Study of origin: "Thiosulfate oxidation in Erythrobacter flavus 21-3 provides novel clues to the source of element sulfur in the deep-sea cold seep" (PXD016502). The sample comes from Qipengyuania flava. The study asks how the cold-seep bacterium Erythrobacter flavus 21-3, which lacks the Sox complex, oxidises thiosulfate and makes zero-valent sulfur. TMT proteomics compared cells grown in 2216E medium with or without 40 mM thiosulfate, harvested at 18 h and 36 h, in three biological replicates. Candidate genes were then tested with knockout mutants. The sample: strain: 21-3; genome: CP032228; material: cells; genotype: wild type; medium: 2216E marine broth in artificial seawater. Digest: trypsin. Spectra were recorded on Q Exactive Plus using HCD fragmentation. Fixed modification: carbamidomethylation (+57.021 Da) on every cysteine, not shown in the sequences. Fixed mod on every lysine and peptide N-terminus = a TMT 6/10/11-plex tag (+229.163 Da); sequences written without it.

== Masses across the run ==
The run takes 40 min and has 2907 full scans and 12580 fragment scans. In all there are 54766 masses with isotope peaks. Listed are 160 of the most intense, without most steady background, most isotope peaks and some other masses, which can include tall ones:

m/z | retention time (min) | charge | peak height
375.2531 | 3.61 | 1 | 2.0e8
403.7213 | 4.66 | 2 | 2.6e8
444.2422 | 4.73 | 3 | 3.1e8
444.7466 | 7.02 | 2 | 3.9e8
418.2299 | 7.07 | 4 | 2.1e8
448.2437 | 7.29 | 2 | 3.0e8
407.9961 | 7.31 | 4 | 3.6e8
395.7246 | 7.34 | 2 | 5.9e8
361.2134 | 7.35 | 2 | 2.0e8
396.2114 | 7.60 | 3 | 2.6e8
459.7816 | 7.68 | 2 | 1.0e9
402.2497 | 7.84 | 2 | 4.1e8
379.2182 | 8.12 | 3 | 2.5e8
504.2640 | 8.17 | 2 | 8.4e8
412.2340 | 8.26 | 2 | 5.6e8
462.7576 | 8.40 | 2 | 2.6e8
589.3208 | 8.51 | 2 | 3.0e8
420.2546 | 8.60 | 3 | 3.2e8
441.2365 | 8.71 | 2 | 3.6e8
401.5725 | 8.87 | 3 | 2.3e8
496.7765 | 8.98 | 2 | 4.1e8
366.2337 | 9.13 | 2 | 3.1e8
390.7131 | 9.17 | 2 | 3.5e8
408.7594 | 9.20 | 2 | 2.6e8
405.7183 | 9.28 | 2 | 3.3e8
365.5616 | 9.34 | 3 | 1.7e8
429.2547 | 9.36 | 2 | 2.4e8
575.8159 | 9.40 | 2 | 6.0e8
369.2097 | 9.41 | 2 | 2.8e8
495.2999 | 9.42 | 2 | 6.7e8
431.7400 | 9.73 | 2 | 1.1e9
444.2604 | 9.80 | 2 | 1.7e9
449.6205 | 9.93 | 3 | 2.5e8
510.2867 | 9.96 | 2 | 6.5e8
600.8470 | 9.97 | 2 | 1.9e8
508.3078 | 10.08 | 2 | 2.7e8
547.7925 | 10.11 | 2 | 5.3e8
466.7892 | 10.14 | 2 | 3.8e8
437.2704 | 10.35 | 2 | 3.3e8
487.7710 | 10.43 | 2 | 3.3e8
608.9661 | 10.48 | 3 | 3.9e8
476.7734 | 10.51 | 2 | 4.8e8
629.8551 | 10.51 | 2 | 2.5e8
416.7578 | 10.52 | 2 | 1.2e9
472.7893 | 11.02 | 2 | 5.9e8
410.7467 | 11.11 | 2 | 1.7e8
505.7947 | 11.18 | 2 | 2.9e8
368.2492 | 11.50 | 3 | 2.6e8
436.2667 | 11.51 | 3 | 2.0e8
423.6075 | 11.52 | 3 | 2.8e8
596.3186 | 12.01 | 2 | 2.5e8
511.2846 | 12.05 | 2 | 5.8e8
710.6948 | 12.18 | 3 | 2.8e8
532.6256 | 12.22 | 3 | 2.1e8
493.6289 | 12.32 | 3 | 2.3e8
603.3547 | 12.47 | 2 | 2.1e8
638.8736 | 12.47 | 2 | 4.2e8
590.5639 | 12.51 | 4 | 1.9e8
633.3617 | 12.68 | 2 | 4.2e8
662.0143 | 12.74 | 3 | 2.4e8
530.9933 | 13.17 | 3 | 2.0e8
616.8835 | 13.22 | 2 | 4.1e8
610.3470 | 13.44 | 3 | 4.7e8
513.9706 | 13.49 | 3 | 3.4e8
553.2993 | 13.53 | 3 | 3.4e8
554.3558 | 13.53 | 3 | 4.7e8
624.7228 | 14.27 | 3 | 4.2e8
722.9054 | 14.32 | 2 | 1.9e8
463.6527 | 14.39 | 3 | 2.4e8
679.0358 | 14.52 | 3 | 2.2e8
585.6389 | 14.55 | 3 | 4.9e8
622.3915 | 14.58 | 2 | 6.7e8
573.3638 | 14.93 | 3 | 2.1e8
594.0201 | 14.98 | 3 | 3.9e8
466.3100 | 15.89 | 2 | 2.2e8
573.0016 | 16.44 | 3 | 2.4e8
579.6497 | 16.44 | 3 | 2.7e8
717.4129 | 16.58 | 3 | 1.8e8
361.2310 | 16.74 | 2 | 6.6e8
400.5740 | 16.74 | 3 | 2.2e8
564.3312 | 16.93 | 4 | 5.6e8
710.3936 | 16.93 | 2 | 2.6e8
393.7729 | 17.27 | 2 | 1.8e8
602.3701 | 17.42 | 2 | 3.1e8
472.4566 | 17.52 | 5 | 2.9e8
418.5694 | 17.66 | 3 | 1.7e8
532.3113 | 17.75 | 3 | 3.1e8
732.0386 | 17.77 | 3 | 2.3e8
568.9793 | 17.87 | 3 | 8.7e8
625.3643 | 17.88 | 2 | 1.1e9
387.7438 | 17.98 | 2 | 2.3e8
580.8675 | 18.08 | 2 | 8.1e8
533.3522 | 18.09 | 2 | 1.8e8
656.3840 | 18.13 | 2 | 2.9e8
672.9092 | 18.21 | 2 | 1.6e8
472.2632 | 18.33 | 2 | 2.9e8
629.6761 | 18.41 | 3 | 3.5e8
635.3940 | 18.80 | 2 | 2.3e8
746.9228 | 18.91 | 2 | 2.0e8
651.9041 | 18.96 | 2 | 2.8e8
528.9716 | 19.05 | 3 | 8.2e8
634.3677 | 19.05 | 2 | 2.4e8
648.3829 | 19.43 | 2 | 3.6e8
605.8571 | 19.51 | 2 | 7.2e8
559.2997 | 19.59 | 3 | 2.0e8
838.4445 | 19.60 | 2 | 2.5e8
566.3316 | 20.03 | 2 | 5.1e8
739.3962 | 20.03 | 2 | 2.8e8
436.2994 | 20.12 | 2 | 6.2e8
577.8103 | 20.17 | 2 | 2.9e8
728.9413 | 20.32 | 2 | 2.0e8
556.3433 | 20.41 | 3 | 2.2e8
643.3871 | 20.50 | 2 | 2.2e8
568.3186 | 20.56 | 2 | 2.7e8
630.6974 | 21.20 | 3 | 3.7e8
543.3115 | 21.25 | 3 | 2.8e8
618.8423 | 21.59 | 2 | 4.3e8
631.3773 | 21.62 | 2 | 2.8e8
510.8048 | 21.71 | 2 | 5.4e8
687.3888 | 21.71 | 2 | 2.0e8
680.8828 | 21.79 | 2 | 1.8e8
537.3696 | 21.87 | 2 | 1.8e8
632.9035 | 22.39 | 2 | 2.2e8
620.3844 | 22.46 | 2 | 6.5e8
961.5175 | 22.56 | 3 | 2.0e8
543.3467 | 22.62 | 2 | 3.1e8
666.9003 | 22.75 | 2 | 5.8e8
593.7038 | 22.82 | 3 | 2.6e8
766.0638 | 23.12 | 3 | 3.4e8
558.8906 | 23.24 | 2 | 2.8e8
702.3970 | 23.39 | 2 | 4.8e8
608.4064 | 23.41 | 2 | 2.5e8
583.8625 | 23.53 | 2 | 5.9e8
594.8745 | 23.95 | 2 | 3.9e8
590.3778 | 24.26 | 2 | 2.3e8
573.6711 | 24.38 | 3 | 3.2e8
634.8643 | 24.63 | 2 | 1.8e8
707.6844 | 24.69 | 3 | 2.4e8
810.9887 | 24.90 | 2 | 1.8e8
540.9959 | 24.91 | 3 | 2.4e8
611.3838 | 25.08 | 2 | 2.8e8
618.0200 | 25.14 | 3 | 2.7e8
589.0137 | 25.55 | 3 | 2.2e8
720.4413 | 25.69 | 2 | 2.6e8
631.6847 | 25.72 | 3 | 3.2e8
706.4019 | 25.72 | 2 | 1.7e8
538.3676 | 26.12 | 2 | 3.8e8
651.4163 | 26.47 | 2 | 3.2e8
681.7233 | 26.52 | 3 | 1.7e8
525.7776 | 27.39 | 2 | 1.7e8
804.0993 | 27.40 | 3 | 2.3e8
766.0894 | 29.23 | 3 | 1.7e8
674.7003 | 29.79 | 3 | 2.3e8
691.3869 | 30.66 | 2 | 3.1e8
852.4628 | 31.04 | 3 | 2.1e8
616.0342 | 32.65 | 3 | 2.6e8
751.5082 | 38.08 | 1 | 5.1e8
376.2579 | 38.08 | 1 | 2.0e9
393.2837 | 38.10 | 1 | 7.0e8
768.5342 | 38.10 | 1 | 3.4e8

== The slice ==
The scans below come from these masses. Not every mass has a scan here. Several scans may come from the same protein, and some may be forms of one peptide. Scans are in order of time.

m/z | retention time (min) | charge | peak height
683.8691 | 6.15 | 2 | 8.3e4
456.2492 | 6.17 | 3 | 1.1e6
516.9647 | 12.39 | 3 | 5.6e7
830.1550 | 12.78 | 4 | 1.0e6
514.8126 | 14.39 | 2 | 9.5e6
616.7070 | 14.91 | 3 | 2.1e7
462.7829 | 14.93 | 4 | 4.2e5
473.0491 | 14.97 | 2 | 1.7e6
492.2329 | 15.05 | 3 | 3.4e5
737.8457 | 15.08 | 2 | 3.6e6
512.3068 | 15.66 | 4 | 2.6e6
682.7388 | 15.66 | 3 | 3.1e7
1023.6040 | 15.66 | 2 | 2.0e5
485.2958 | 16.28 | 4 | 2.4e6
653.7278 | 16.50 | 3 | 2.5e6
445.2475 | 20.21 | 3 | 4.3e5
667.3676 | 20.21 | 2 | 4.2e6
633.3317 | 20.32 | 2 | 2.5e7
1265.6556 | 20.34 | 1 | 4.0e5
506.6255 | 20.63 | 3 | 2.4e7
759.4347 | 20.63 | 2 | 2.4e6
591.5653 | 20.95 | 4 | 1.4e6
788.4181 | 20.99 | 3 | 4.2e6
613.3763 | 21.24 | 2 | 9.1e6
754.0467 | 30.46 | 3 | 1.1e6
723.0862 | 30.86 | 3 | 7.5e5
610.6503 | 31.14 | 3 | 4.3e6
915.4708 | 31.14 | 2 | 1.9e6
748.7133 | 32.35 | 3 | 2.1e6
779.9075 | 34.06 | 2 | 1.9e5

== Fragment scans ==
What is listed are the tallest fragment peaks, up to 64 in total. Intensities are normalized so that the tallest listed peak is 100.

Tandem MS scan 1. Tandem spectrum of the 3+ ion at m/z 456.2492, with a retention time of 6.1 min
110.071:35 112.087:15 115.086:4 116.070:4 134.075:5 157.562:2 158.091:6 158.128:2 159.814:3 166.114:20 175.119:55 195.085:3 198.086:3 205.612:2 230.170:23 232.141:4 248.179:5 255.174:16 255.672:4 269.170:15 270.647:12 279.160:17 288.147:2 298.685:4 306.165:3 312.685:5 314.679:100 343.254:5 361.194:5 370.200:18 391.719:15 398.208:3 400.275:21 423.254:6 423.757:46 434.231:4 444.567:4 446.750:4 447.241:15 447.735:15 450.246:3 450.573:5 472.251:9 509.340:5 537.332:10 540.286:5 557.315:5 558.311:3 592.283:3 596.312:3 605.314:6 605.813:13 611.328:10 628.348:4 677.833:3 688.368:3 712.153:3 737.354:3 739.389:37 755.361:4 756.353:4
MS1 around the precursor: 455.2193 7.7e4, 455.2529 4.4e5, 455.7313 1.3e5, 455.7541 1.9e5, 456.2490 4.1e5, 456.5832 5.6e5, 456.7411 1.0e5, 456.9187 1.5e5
Ions assigned: 314.679 (y(5)++), 175.119 (y(1)), 739.389 (b(5)), 110.071 (imm. H), 230.170 (cleaved tag), 400.275 (b(2)), 166.114 (y(2)++), 370.200 (b(5)++), 279.160 (y(4)++), 112.087 (imm. R-NH3), 269.170 (b(3)++), 270.647 (y(4)-NH3++), 537.332 (b(3)), 611.328 (y(5)-NH3), 158.091 (y(1)-NH3), 343.254 (b(1)), 450.573 (precursor-NH3+++), 540.286 (y(4)-NH3), 509.340 (a(3)), 361.194 (b(5)-H2O++), 557.315 (y(4)), 312.685 (b(4)++), 628.348 (y(5)), 195.085 (int GH), 306.165 (y(5)-NH3++), 450.246 (precursor-H2O+++)
Leading candidate: LGHSDAPERR
P(correct): 99%
Runners-up: none close

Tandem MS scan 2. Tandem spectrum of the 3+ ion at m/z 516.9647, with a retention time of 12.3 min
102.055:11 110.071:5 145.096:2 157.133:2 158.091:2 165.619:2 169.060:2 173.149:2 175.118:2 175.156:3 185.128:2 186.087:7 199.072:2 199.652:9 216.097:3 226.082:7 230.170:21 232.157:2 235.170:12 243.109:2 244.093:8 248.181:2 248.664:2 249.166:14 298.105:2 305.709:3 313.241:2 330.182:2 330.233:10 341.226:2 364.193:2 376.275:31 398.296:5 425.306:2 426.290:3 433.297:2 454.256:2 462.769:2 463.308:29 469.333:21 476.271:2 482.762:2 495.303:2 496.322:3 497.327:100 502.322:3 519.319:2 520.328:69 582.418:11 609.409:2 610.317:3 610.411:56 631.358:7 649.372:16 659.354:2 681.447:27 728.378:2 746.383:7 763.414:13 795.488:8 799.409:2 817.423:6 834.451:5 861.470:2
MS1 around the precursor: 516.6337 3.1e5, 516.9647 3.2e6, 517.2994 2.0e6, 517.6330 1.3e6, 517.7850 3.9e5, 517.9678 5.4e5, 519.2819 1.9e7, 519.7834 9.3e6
Ions assigned: nothing assigned
Leading candidate: unassigned

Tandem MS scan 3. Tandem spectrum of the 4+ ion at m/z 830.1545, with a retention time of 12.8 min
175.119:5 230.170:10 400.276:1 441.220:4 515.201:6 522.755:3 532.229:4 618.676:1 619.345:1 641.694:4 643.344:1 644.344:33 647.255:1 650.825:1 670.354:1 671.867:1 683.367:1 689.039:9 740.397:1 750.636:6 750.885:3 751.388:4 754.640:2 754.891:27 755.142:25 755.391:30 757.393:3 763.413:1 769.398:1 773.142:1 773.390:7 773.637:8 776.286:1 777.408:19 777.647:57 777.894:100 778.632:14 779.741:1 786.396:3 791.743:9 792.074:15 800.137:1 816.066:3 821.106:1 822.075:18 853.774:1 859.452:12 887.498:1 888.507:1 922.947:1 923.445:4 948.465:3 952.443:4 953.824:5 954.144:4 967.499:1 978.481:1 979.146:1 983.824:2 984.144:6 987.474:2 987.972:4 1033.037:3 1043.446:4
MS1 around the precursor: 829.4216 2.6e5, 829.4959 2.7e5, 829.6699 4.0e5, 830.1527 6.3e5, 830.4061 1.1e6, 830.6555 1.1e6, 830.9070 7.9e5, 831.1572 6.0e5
Ions assigned: nothing assigned
Leading candidate: no confident match

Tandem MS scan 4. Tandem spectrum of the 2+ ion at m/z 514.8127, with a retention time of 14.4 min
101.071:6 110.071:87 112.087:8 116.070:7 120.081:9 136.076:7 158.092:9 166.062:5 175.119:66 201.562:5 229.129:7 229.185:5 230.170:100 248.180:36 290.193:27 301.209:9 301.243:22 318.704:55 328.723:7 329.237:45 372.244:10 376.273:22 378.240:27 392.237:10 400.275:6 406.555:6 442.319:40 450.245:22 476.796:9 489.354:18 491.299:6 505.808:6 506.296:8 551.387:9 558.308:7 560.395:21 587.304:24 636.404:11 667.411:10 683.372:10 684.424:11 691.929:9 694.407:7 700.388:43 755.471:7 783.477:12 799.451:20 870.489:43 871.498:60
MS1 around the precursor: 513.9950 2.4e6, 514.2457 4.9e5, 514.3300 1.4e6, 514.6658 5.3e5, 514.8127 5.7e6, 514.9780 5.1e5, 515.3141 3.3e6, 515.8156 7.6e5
Ions assigned: 230.170 (cleaved tag), 110.071 (imm. H), 175.119 (y(1)), 318.704 (b(4)++), 329.237 (b(1)), 700.388 (y(6)), 442.319 (b(2)), 587.304 (y(5)), 450.245 (y(4)), 301.243 (a(1)), 783.477 (b(5)), 636.404 (b(4)), 392.237 (b(5)++), 551.387 (a(3)), 158.092 (y(1)-NH3), 120.081 (imm. F), 506.296 (precursor-NH3++), 112.087 (imm. R-NH3), 755.471 (a(5)), 229.129 (y(2)-NH3), 505.808 (precursor-H2O++)
Leading candidate: VLHGFAR
P(correct): 99%
Runners-up: none close

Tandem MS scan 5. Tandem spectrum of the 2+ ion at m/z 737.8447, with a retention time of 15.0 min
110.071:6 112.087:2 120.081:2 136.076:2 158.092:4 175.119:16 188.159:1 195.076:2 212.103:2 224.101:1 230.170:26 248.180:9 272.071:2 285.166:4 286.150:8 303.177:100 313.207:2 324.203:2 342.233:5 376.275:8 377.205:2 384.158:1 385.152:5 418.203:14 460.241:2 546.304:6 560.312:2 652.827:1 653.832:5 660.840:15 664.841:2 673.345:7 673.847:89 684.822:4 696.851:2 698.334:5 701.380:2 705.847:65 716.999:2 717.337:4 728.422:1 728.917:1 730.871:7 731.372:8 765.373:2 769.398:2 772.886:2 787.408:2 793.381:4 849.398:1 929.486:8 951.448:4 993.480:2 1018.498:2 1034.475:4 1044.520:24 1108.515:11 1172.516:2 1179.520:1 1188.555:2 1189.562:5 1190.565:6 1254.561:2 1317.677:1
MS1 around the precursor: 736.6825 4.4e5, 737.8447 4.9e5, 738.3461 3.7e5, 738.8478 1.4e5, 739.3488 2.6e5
Ions assigned: 303.177 (y(2)), 705.847 (precursor-CH4SO++), 230.170 (cleaved tag), 175.119 (y(1)), 418.203 (y(3)), 1108.515 (b(8)-CH4SO), 286.150 (y(2)-NH3), 793.381 (y(6)), 285.166 (y(2)-H2O), 951.448 (y(8)), 158.092 (y(1)-NH3), 1172.516 (b(8)), 112.087 (imm. R-NH3), 120.081 (imm. F), 377.205 (b(1)), 460.241 (b(2)-CH4SO), 765.373 (b(5)-CH4SO)
Leading candidate: M(ox)M(ox)GTFLDDQR
P(correct): 99%
Runners-up: none close

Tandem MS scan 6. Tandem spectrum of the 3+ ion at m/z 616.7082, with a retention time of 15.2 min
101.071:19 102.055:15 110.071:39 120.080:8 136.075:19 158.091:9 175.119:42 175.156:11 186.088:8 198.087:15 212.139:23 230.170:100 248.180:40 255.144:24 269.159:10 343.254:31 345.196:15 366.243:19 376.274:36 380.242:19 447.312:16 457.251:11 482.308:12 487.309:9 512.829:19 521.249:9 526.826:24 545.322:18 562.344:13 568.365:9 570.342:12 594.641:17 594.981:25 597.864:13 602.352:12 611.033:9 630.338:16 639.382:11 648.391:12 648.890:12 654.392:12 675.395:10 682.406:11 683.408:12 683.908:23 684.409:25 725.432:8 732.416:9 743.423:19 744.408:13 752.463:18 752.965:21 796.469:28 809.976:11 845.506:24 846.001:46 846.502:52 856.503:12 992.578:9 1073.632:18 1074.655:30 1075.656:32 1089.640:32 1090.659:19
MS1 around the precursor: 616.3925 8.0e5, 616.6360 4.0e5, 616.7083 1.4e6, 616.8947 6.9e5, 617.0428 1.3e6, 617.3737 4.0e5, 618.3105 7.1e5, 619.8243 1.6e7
Ions assigned: 230.170 (cleaved tag), 175.119 (y(1)), 1089.640 (y(11)), 796.469 (y(8)), 684.409 (b(10)++ isotope), 526.826 (b(6)++), 255.144 (y(2)-NH3), 683.908 (b(10)++), 752.965 (y(13)++ isotope), 380.242 (b(3)++), 752.463 (y(13)++), 545.322 (y(11)++), 345.196 (b(1)), 597.864 (b(8)++), 562.344 (b(7)++), 648.890 (b(9)++ isotope), 654.392 (y(6)), 648.391 (b(9)++), 482.308 (y(4)), 639.382 (b(9)-H2O++), 675.395 (b(10)-NH3++), 158.091 (y(1)-NH3), 992.578 (y(10)), 611.033 (precursor-NH3+++), 725.432 (y(7))
Leading candidate: DGKPPVAATAPLPR
P(correct): 99%
Runners-up: none close

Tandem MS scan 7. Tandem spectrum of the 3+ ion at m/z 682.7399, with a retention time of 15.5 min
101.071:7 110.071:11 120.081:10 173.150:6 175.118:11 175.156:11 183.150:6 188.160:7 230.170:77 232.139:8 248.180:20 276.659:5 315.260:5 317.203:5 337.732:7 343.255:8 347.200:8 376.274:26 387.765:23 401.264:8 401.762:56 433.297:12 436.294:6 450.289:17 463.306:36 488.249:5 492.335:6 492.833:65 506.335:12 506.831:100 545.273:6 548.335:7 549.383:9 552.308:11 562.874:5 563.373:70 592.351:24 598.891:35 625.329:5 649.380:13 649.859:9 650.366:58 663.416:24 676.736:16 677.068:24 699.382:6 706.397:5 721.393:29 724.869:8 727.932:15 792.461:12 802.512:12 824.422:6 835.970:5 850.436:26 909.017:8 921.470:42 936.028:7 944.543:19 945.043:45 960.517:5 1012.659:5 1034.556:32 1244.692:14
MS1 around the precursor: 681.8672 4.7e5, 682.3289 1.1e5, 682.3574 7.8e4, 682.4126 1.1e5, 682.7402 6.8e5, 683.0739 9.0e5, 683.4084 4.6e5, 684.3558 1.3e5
Ions assigned: 506.831 (b(5)++), 230.170 (cleaved tag), 563.373 (b(6)++), 401.762 (b(3)++), 921.470 (y(6)), 463.306 (y(2)), 598.891 (b(7)++), 1034.556 (y(7)), 721.393 (y(4)), 376.274 (y(1)), 850.436 (y(5)), 592.351 (y(3)), 677.068 (precursor-NH3+++), 663.416 (b(8)++), 450.289 (b(4)++), 676.736 (precursor-H2O+++), 727.932 (b(9)++), 1244.692 (y(9)), 802.512 (b(3)), 792.461 (b(10)++), 337.732 (b(2)++), 101.071 (imm. Q), 1012.659 (b(5)), 317.203 (b(1)), 835.970 (b(11)++)
Leading candidate: SKQPILAEEESK
P(correct): 99%
Runners-up: none close

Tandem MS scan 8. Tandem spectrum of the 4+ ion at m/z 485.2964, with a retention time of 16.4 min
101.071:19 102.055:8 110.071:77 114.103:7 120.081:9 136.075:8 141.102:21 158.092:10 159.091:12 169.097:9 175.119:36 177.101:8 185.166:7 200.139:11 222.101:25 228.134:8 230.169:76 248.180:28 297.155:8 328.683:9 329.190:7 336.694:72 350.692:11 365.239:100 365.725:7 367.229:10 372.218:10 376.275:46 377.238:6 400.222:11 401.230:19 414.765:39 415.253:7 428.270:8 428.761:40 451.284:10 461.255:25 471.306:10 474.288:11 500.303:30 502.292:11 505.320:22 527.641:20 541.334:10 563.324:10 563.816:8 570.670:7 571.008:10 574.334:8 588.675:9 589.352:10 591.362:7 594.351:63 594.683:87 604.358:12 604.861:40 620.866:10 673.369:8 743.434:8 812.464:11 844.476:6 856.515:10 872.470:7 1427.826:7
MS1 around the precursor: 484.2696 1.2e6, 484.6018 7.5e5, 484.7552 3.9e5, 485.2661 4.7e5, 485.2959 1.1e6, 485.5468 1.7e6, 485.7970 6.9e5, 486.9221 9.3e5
Ions assigned: nothing assigned
Leading candidate: no confident match

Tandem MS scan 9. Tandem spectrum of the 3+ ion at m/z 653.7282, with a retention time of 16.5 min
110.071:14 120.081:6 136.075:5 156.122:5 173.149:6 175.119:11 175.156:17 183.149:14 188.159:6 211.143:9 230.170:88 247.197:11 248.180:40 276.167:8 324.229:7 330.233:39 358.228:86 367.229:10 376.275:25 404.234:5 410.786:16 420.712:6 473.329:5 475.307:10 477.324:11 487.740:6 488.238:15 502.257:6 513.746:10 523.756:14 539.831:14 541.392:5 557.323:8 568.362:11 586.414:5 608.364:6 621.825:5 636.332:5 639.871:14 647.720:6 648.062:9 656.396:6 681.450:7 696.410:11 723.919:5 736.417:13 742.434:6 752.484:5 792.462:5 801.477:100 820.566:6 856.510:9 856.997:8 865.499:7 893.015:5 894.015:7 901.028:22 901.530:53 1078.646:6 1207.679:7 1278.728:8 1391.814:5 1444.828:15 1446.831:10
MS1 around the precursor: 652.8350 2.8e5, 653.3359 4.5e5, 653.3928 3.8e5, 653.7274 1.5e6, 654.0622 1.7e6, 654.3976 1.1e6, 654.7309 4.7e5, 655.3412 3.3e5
Ions assigned: 801.477 (y(10)++), 230.170 (cleaved tag), 358.228 (b(1)), 330.233 (a(1)), 376.275 (y(1)), 410.786 (y(3)++), 639.871 (y(7)++), 183.149 (int PI-CO), 539.831 (y(5)++), 568.362 (b(3)), 696.410 (y(8)++), 475.307 (y(4)++), 211.143 (int PI), 1278.728 (y(7)), 324.229 (int PIL), 681.450 (b(4)), 1207.679 (y(6)), 647.720 (precursor-H2O+++), 1078.646 (y(5)), 820.566 (y(3)), 792.462 (b(10)++), 752.484 (b(5)), 1391.814 (y(8))
Leading candidate: QPILAEEESKK
P(correct): 99%
Runners-up: none close

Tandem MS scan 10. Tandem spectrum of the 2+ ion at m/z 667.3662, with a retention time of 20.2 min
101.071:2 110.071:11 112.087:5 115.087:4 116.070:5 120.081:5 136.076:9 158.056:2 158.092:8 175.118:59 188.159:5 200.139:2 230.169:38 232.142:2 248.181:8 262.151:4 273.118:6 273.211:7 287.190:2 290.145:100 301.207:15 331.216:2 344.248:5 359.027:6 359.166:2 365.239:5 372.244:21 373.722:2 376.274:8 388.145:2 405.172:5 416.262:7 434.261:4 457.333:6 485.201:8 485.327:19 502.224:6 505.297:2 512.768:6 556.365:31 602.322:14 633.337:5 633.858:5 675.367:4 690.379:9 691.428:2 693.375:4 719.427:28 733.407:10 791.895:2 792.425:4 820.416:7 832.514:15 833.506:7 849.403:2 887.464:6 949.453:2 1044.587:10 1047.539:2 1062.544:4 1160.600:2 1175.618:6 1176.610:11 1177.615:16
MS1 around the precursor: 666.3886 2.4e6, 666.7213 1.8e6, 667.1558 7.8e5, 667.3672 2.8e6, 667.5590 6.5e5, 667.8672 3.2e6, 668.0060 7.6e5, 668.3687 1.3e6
Ions assigned: 290.145 (y(2)), 175.118 (y(1)), 230.169 (cleaved tag), 556.365 (b(4)), 719.427 (b(5)), 372.244 (b(2)), 485.327 (b(3)), 832.514 (b(6)), 301.207 (b(1)), 1044.587 (b(8)), 136.076 (imm. Y), 158.092 (y(1)-NH3), 485.201 (y(4)-NH3), 273.211 (a(1)), 273.118 (y(2)-NH3), 457.333 (a(3)), 502.224 (y(4)), 344.248 (a(2)), 405.172 (y(3)), 112.087 (imm. R-NH3), 691.428 (a(5)), 849.403 (y(7)), 388.145 (y(3)-NH3)
Leading candidate: AAIAYLPN(deam)DR
P(correct): 99%
Runners-up: none close

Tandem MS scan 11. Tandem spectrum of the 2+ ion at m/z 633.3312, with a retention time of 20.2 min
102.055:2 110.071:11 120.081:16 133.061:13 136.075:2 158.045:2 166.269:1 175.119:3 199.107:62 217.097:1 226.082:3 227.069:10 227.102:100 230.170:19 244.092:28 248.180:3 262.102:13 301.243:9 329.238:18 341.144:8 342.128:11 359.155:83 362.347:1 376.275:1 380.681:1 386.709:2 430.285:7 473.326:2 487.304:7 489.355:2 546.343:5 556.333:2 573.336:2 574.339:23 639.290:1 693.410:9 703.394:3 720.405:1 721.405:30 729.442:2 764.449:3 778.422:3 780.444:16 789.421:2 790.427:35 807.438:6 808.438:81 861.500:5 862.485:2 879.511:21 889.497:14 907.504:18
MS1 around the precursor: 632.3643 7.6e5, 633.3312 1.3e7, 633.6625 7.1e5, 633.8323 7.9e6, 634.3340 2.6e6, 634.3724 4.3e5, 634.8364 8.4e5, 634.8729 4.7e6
Ions assigned: 227.102 (int PE), 359.155 (y(3)), 808.438 (b(6)), 199.107 (int PE-CO), 790.427 (b(6)-H2O), 721.405 (b(5)), 244.092 (y(2)-H2O), 574.339 (b(4)), 879.511 (a(7)), 230.170 (cleaved tag), 907.504 (b(7)), 329.238 (b(1)), 780.444 (a(6)), 120.081 (imm. F), 889.497 (b(7)-H2O), 262.102 (y(2)), 133.061 (y(1)), 342.128 (y(3)-NH3), 301.243 (a(1)), 693.410 (a(5)), 341.144 (y(3)-H2O), 487.304 (b(3)), 430.285 (b(2)), 546.343 (a(4)), 703.394 (b(5)-H2O), 556.333 (b(4)-H2O), 102.055 (imm. E)
Leading candidate: VTGSFSVPEN
P(correct): 99%
Runners-up: none close

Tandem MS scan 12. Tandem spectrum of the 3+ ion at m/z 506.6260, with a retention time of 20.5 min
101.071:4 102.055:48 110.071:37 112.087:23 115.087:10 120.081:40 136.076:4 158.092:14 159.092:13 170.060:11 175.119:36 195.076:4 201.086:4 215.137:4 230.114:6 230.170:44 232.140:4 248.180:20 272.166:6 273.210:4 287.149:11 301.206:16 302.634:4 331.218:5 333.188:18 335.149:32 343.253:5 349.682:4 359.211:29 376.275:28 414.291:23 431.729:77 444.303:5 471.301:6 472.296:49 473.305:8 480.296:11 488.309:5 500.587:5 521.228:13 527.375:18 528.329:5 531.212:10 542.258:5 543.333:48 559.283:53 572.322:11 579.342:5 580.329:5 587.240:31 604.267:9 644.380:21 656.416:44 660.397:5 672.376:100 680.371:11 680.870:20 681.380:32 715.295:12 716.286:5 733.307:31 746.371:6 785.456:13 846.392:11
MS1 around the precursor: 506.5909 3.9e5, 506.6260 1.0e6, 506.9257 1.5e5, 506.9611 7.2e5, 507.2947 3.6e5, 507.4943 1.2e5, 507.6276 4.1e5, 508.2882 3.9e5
Ions assigned: 672.376 (b(10)++), 431.729 (y(7)++), 559.283 (y(5)), 102.055 (imm. E), 230.170 (cleaved tag), 656.416 (b(4)), 120.081 (imm. F), 175.119 (y(1)), 414.291 (b(2)), 112.087 (imm. R-NH3), 527.375 (b(3)), 333.188 (y(3)), 301.206 (b(1)), 158.092 (y(1)-NH3), 480.296 (b(6)++), 542.258 (y(5)-NH3), 232.140 (y(2)), 349.682 (y(6)-NH3++), 273.210 (a(1))
Leading candidate: ALLEFRPETGR
P(correct): 99%
Runners-up: none close

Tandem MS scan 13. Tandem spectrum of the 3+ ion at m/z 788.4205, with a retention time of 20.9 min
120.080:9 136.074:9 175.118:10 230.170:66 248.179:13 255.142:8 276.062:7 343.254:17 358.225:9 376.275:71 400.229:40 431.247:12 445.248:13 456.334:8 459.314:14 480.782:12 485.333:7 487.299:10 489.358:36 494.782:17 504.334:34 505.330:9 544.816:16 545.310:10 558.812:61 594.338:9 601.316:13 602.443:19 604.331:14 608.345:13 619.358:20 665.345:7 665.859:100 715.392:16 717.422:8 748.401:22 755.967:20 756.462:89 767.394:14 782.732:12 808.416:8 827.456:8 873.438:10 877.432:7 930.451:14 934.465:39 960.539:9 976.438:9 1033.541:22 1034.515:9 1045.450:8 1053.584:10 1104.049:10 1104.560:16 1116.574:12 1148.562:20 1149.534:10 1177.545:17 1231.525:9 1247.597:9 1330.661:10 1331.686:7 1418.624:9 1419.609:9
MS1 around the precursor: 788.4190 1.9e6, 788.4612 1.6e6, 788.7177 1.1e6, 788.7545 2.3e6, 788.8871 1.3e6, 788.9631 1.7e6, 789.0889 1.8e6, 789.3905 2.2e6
Ions assigned: 665.859 (b(9)++), 376.275 (y(1)), 230.170 (cleaved tag), 558.812 (b(7)++), 934.465 (y(6)), 504.334 (y(2)), 1033.541 (y(7)), 748.401 (y(4)), 619.358 (y(3)), 1148.562 (y(8)), 494.782 (b(6)++), 715.392 (b(10)++), 930.451 (b(14)++), 445.248 (b(5)++), 608.345 (b(8)++), 782.732 (precursor-NH3+++), 487.299 (y(2)-NH3), 120.080 (imm. F), 808.416 (b(12)++), 485.333 (b(2))
Leading candidate: RVPCFVQVDVGEEDQK
P(correct): 99%
Runners-up: none close

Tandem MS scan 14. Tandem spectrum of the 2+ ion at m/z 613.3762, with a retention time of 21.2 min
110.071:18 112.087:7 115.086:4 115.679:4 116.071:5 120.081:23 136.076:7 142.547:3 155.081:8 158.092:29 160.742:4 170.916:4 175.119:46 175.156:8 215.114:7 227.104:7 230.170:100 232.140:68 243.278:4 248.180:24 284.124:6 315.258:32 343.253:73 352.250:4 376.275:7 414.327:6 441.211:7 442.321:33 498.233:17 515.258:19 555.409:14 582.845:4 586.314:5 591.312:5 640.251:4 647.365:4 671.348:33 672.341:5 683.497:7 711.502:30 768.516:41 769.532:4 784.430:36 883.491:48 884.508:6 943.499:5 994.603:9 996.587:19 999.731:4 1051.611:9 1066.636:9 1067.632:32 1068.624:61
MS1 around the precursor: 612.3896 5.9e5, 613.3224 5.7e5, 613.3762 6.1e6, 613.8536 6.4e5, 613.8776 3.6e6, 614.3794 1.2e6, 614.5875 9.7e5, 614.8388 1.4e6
Ions assigned: 230.170 (cleaved tag), 343.253 (b(1)), 232.140 (y(2)), 883.491 (y(9)), 175.119 (y(1)), 768.516 (b(6)), 784.430 (y(8)), 442.321 (b(2)), 671.348 (y(7)), 315.258 (a(1)), 711.502 (b(5)), 158.092 (y(1)-NH3), 515.258 (y(5)), 498.233 (y(5)-NH3), 555.409 (b(3)), 994.603 (b(8)), 155.081 (int GP), 683.497 (a(5)), 227.104 (int PE), 215.114 (y(2)-NH3), 441.211 (y(4)-NH3), 112.087 (imm. R-NH3), 414.327 (a(2)), 284.124 (int GPE)
Leading candidate: LVLGVGPEGR
P(correct): 99%
Runners-up: none close

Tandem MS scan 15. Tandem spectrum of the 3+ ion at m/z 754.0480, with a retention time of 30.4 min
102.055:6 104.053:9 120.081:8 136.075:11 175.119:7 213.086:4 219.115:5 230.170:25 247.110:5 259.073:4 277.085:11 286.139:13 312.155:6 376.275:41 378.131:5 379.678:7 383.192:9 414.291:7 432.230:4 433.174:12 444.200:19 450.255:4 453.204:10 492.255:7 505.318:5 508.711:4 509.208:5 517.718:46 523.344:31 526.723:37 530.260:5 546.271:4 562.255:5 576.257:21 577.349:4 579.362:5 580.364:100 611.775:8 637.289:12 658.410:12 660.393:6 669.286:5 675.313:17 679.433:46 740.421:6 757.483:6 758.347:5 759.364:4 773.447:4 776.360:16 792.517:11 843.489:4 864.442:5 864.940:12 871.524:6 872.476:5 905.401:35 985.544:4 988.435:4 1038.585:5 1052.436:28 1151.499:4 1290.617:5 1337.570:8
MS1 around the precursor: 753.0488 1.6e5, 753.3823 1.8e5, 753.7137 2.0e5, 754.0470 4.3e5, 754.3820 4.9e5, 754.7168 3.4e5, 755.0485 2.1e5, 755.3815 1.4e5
Ions assigned: 580.364 (y(3)), 679.433 (y(4)), 376.275 (y(1)), 905.401 (b(6)), 523.344 (y(2)), 1052.436 (b(7)), 230.170 (cleaved tag), 675.313 (b(4)), 776.360 (b(5)), 286.139 (int VAD), 433.174 (int M(ox)VAD), 277.085 (int EM(ox)), 792.517 (y(5)), 104.053 (imm. M), 1337.570 (b(10)), 120.081 (imm. F), 102.055 (imm. E), 219.115 (int M(ox)V-CO), 758.347 (b(5)-H2O), 1038.585 (y(7)), 247.110 (int M(ox)V), 378.131 (int TEM(ox)), 1151.499 (b(8)), 546.271 (b(3)), 988.435 (b(7)-CH4SO), 259.073 (int EM(ox)-H2O), 432.230 (b(2))
Leading candidate: SDNETEM(ox)VADMLVGFK
P(correct): 99%
Runners-up: none close

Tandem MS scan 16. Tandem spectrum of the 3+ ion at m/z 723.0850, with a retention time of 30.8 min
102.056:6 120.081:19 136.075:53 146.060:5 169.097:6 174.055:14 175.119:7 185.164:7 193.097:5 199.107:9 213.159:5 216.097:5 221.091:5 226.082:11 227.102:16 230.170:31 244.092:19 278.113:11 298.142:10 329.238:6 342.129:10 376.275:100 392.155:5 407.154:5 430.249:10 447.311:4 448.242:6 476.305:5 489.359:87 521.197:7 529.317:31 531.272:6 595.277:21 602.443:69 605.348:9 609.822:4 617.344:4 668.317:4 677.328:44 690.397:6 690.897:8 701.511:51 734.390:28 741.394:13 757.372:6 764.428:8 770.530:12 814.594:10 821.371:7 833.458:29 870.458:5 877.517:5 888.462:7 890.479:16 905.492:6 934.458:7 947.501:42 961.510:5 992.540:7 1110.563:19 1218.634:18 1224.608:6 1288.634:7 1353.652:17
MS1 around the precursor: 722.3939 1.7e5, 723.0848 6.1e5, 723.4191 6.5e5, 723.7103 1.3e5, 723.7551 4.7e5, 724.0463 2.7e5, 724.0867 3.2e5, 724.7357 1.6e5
Ions assigned: 376.275 (y(1)), 489.359 (y(2)), 602.443 (y(3)), 136.075 (imm. Y), 701.511 (y(4)), 947.501 (b(7)), 230.170 (cleaved tag), 833.458 (b(5)), 734.390 (b(4)), 1110.563 (b(8)), 120.081 (imm. F), 244.092 (int NE), 1353.652 (b(10)), 890.479 (b(6)), 226.082 (int NE-H2O), 278.113 (int YN), 814.594 (y(5)), 605.348 (b(3)), 185.164 (int IV-CO), 329.238 (b(1)), 102.056 (imm. E), 1224.608 (b(9)), 213.159 (int IV), 392.155 (int GGYN), 476.305 (b(2)), 216.097 (int NE-CO), 221.091 (int GY), 407.154 (int YNE), 193.097 (int GY-CO)
Leading candidate: VFEEVGGYNEIVLLK
P(correct): 99%
Runners-up: none close

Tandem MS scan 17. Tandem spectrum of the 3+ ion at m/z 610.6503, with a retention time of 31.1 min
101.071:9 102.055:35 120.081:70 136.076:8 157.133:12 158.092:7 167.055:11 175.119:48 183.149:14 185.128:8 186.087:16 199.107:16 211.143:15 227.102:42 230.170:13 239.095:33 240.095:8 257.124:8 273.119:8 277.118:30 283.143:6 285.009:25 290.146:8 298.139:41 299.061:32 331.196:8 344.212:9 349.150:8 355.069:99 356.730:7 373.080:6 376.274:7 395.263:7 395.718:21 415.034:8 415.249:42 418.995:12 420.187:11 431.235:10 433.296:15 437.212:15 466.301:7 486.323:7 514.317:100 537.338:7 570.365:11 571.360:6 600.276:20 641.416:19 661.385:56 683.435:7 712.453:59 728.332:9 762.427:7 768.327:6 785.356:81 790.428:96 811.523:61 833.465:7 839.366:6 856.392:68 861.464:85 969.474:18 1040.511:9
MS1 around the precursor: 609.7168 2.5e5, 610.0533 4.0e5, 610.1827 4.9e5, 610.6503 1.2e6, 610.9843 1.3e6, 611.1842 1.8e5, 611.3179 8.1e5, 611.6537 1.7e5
Ions assigned: 514.317 (b(3)), 790.428 (b(5)), 861.464 (b(6)), 785.356 (y(6)), 120.081 (imm. F), 856.392 (y(7)), 661.385 (b(4)), 175.119 (y(1)), 415.249 (b(2)), 102.055 (imm. E), 277.118 (int FE), 600.276 (y(4)), 969.474 (y(8)), 186.087 (int GQ), 437.212 (y(3)), 230.170 (cleaved tag), 157.133 (int AL-CO), 420.187 (y(3)-NH3), 344.212 (b(1)), 101.071 (imm. Q), 1040.511 (y(9)), 728.332 (y(5)), 185.128 (int AL), 349.150 (int GQY), 257.124 (int AGQ), 290.146 (y(2)), 273.119 (y(2)-NH3), 136.076 (imm. Y), 762.427 (a(5)), 486.323 (a(3)), 833.465 (a(6)), 158.092 (y(1)-NH3), 768.327 (y(6)-NH3), 839.366 (y(7)-NH3)
Leading candidate: NAVFEALAGQYFDR
P(correct): 99%
Runners-up: none close

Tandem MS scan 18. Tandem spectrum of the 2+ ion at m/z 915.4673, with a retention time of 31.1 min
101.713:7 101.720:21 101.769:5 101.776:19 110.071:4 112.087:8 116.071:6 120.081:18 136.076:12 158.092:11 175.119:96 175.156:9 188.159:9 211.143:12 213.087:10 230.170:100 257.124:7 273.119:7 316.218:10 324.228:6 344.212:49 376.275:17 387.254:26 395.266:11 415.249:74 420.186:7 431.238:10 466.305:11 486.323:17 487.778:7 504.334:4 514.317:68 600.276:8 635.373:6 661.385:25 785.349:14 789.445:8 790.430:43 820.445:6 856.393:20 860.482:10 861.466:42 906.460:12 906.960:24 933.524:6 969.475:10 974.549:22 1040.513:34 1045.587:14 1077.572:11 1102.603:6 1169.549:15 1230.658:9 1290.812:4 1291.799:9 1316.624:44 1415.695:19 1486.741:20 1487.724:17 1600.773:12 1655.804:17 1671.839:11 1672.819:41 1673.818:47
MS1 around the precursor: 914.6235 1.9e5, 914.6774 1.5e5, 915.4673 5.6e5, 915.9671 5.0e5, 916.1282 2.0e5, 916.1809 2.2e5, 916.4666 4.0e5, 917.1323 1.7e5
The same neutral mass as scan 17, in a different charge state and at about the same time. The peaks in common include scan 17's b(5), b(6), y(1), y(4), y(6), y(7), y(8) and y(9).
Ions assigned: 230.170 (cleaved tag), 175.119 (y(1)), 415.249 (b(2)), 514.317 (b(3)), 344.212 (b(1)), 1316.624 (y(11)), 790.430 (b(5)), 861.466 (b(6)), 1040.513 (y(9)), 387.254 (a(2)), 661.385 (b(4)), 906.960 (precursor-NH3++), 974.549 (b(7)), 1486.741 (y(13)), 856.393 (y(7)), 1415.695 (y(12)), 120.081 (imm. F), 486.323 (a(3)), 1169.549 (y(10)), 1045.587 (b(8)), 785.349 (y(6)), 906.460 (precursor-H2O++), 136.076 (imm. Y), 158.092 (y(1)-NH3), 316.218 (a(1)), 969.475 (y(8)), 1230.658 (b(10)), 112.087 (imm. R-NH3), 600.276 (y(4)), 420.186 (y(3)-NH3), 273.119 (y(2)-NH3), 257.124 (int AGQ), 1102.603 (b(9))
Leading candidate: NAVFEALAGQYFDR
P(correct): 99%
Runners-up: none close

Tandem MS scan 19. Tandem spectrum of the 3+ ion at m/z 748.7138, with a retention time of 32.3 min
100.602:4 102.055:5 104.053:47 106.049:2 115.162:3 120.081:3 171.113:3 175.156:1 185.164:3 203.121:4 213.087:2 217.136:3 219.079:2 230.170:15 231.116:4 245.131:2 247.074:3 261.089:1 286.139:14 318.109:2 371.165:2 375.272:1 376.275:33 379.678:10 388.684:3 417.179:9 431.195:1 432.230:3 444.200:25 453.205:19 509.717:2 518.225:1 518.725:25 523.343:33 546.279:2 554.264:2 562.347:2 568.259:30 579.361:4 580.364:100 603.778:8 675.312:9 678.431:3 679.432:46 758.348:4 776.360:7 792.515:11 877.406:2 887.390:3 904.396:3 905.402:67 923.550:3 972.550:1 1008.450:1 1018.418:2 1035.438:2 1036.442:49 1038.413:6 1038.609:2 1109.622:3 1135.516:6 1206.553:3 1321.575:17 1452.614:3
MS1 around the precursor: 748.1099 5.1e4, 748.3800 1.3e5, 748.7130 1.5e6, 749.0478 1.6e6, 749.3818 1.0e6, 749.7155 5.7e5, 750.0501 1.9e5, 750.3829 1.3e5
Against scan 15, this peptide measures about 16.00 Da lighter. Shared peaks include that scan's b(4), b(5), b(6), y(1), y(2), y(3), y(4) and y(5). Moved by the same mass: scan 15's b(7) to 1036.442, b(8) to 1135.516, b(10) to 1321.575.
Ions assigned: 580.364 (y(3)), 905.402 (b(6)), 1036.442 (b(7)), 104.053 (imm. M), 679.432 (y(4)), 523.343 (y(2)), 376.275 (y(1)), 1321.575 (b(10)), 230.170 (cleaved tag), 286.139 (int VAD), 792.515 (y(5)), 675.312 (b(4)), 417.179 (int MVAD), 776.360 (b(5)), 1135.516 (b(8)), 102.055 (imm. E), 203.121 (int MV-CO), 231.116 (int MV), 758.348 (b(5)-H2O), 120.081 (imm. F), 247.074 (int DM), 923.550 (y(6)), 1452.614 (b(11)), 887.390 (b(6)-H2O), 1109.622 (y(8)), 432.230 (b(2)), 1206.553 (b(9)), 217.136 (int ML-CO), 171.113 (int VA), 877.406 (a(6)), 318.109 (int ADM), 245.131 (int ML), 219.079 (int DM-CO), 431.195 (int EMVA), 1008.450 (a(7)), 261.089 (int EM)
Leading candidate: SDNETEMVADMLVGFK
P(correct): 99%
Runners-up: none close

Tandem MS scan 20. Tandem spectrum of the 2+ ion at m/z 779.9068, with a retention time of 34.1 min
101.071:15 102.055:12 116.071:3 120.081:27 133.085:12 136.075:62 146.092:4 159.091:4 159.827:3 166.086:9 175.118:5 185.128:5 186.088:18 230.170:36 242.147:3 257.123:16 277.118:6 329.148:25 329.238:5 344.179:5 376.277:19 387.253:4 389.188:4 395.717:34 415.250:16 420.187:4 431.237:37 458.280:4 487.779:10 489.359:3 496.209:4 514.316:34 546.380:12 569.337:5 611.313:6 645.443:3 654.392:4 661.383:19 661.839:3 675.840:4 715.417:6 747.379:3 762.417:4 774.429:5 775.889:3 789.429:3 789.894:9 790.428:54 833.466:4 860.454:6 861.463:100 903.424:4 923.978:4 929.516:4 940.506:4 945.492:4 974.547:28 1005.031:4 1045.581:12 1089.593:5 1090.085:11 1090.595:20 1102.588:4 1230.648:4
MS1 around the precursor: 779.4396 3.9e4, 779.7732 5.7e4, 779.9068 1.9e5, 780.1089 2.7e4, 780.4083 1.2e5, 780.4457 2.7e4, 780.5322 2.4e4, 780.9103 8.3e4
Against scan 18, this peptide measures about 271.12 Da lighter. The peaks in common include that scan's b(2), b(3), b(4), b(5), b(6), b(7), b(8) and b(10). Shifted by that mass: scan 18's y(4) to 329.148 (y(2) here).
Ions assigned: 861.463 (b(6)), 136.075 (imm. Y), 790.428 (b(5)), 230.170 (cleaved tag), 514.316 (b(3)), 974.547 (b(7)), 120.081 (imm. F), 329.148 (y(2)), 661.383 (b(4)), 186.088 (int GQ), 415.250 (b(2)), 257.123 (int AGQ), 101.071 (imm. Q), 1045.581 (b(8)), 102.055 (imm. E), 166.086 (y(1)), 277.118 (int FE), 185.128 (int AL), 833.466 (a(6)), 1230.648 (b(10)), 420.187 (int AGQY), 387.253 (a(2)), 242.147 (int LAG)
Leading candidate: NAVFEALAGQYF
P(correct): 99%
Runners-up: none close

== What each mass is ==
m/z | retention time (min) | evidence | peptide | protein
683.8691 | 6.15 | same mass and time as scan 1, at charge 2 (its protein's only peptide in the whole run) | LGHSDAPERR | Class C beta-lactamase-related serine hydrolase (A0A5P6N8E2) (rests on one peptide)
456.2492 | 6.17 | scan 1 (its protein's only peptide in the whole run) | LGHSDAPERR | Class C beta-lactamase-related serine hydrolase (A0A5P6N8E2) (rests on one peptide)
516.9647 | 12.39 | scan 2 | unknown | -
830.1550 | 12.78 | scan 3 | unknown | -
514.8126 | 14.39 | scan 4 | VLHGFAR | folE
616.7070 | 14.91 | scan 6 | DGKPPVAATAPLPR | RNA pseudouridine synthase (A0A3T1CFE9)
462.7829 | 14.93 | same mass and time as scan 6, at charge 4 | DGKPPVAATAPLPR | RNA pseudouridine synthase (A0A3T1CFE9)
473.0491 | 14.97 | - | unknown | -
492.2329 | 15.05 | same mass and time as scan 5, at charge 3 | M(ox)M(ox)GTFLDDQR | folE
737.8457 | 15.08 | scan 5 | M(ox)M(ox)GTFLDDQR | folE
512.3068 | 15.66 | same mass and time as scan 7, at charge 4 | SKQPILAEEESK | TIGR02300 family protein (A0A222EUB3)
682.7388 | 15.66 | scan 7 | SKQPILAEEESK | TIGR02300 family protein (A0A222EUB3)
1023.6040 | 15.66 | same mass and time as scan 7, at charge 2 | SKQPILAEEESK | TIGR02300 family protein (A0A222EUB3)
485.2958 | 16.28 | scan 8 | unknown | -
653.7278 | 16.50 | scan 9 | QPILAEEESKK | TIGR02300 family protein (A0A222EUB3)
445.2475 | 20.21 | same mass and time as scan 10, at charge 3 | AAIAYLPN(deam)DR | folE
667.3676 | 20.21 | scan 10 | AAIAYLPN(deam)DR | folE
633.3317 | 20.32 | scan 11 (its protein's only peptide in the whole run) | VTGSFSVPEN | OstA family protein (A0A5P6N934) (rests on one peptide)
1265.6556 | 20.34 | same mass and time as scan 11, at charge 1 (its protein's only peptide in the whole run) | VTGSFSVPEN | OstA family protein (A0A5P6N934) (rests on one peptide)
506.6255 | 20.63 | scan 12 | ALLEFRPETGR | RNA pseudouridine synthase (A0A3T1CFE9)
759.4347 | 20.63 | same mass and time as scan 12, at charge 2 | ALLEFRPETGR | RNA pseudouridine synthase (A0A3T1CFE9)
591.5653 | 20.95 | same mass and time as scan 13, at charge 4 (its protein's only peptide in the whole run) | RVPCFVQVDVGEEDQK | Pyridoxal phosphate homeostasis protein (A0A3T1CFG2) (rests on one peptide)
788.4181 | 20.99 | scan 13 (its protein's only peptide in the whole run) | RVPCFVQVDVGEEDQK | Pyridoxal phosphate homeostasis protein (A0A3T1CFG2) (rests on one peptide)
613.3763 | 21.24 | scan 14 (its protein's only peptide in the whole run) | LVLGVGPEGR | Type II toxin-antitoxin system HipA family toxin (A0A5P6N7R2) (rests on one peptide)
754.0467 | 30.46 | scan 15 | SDNETEM(ox)VADMLVGFK | Type II toxin-antitoxin system RatA family toxin (A0A5P6NCL0)
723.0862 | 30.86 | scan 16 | VFEEVGGYNEIVLLK | folE
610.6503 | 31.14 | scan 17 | NAVFEALAGQYFDR | Type II toxin-antitoxin system RatA family toxin (A0A5P6NCL0)
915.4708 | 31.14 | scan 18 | NAVFEALAGQYFDR | Type II toxin-antitoxin system RatA family toxin (A0A5P6NCL0)
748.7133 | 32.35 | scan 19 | SDNETEMVADMLVGFK | Type II toxin-antitoxin system RatA family toxin (A0A5P6NCL0)
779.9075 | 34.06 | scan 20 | NAVFEALAGQYF | Type II toxin-antitoxin system RatA family toxin (A0A5P6NCL0)

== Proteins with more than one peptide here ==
- Scans 4, 5, 10 and 16: 4 peptides of GTP cyclohydrolase 1 (folE, A0A222EV90, Qipengyuania flava). These scans cover residues 71-85, 104-113, 123-129 and 182-191 of its 203 residues.
- Scans 6 and 12: 2 peptides of RNA pseudouridine synthase (D0Y83_04200, A0A3T1CFE9, Qipengyuania flava). These scans cover residues 142-152 and 195-208 of its 220 residues.
- Scans 7 and 9: 2 peptides of TIGR02300 family protein (D0Y83_12200, A0A222EUB3, Qipengyuania flava). These scans cover residues 45-57 of its 115 residues.
- Scans 15, 17, 18, 19 and 20: 3 peptides of Type II toxin-antitoxin system RatA family toxin (D0Y83_11090, A0A5P6NCL0, Qipengyuania flava). These scans cover residues 41-56 and 112-125 of its 151 residues.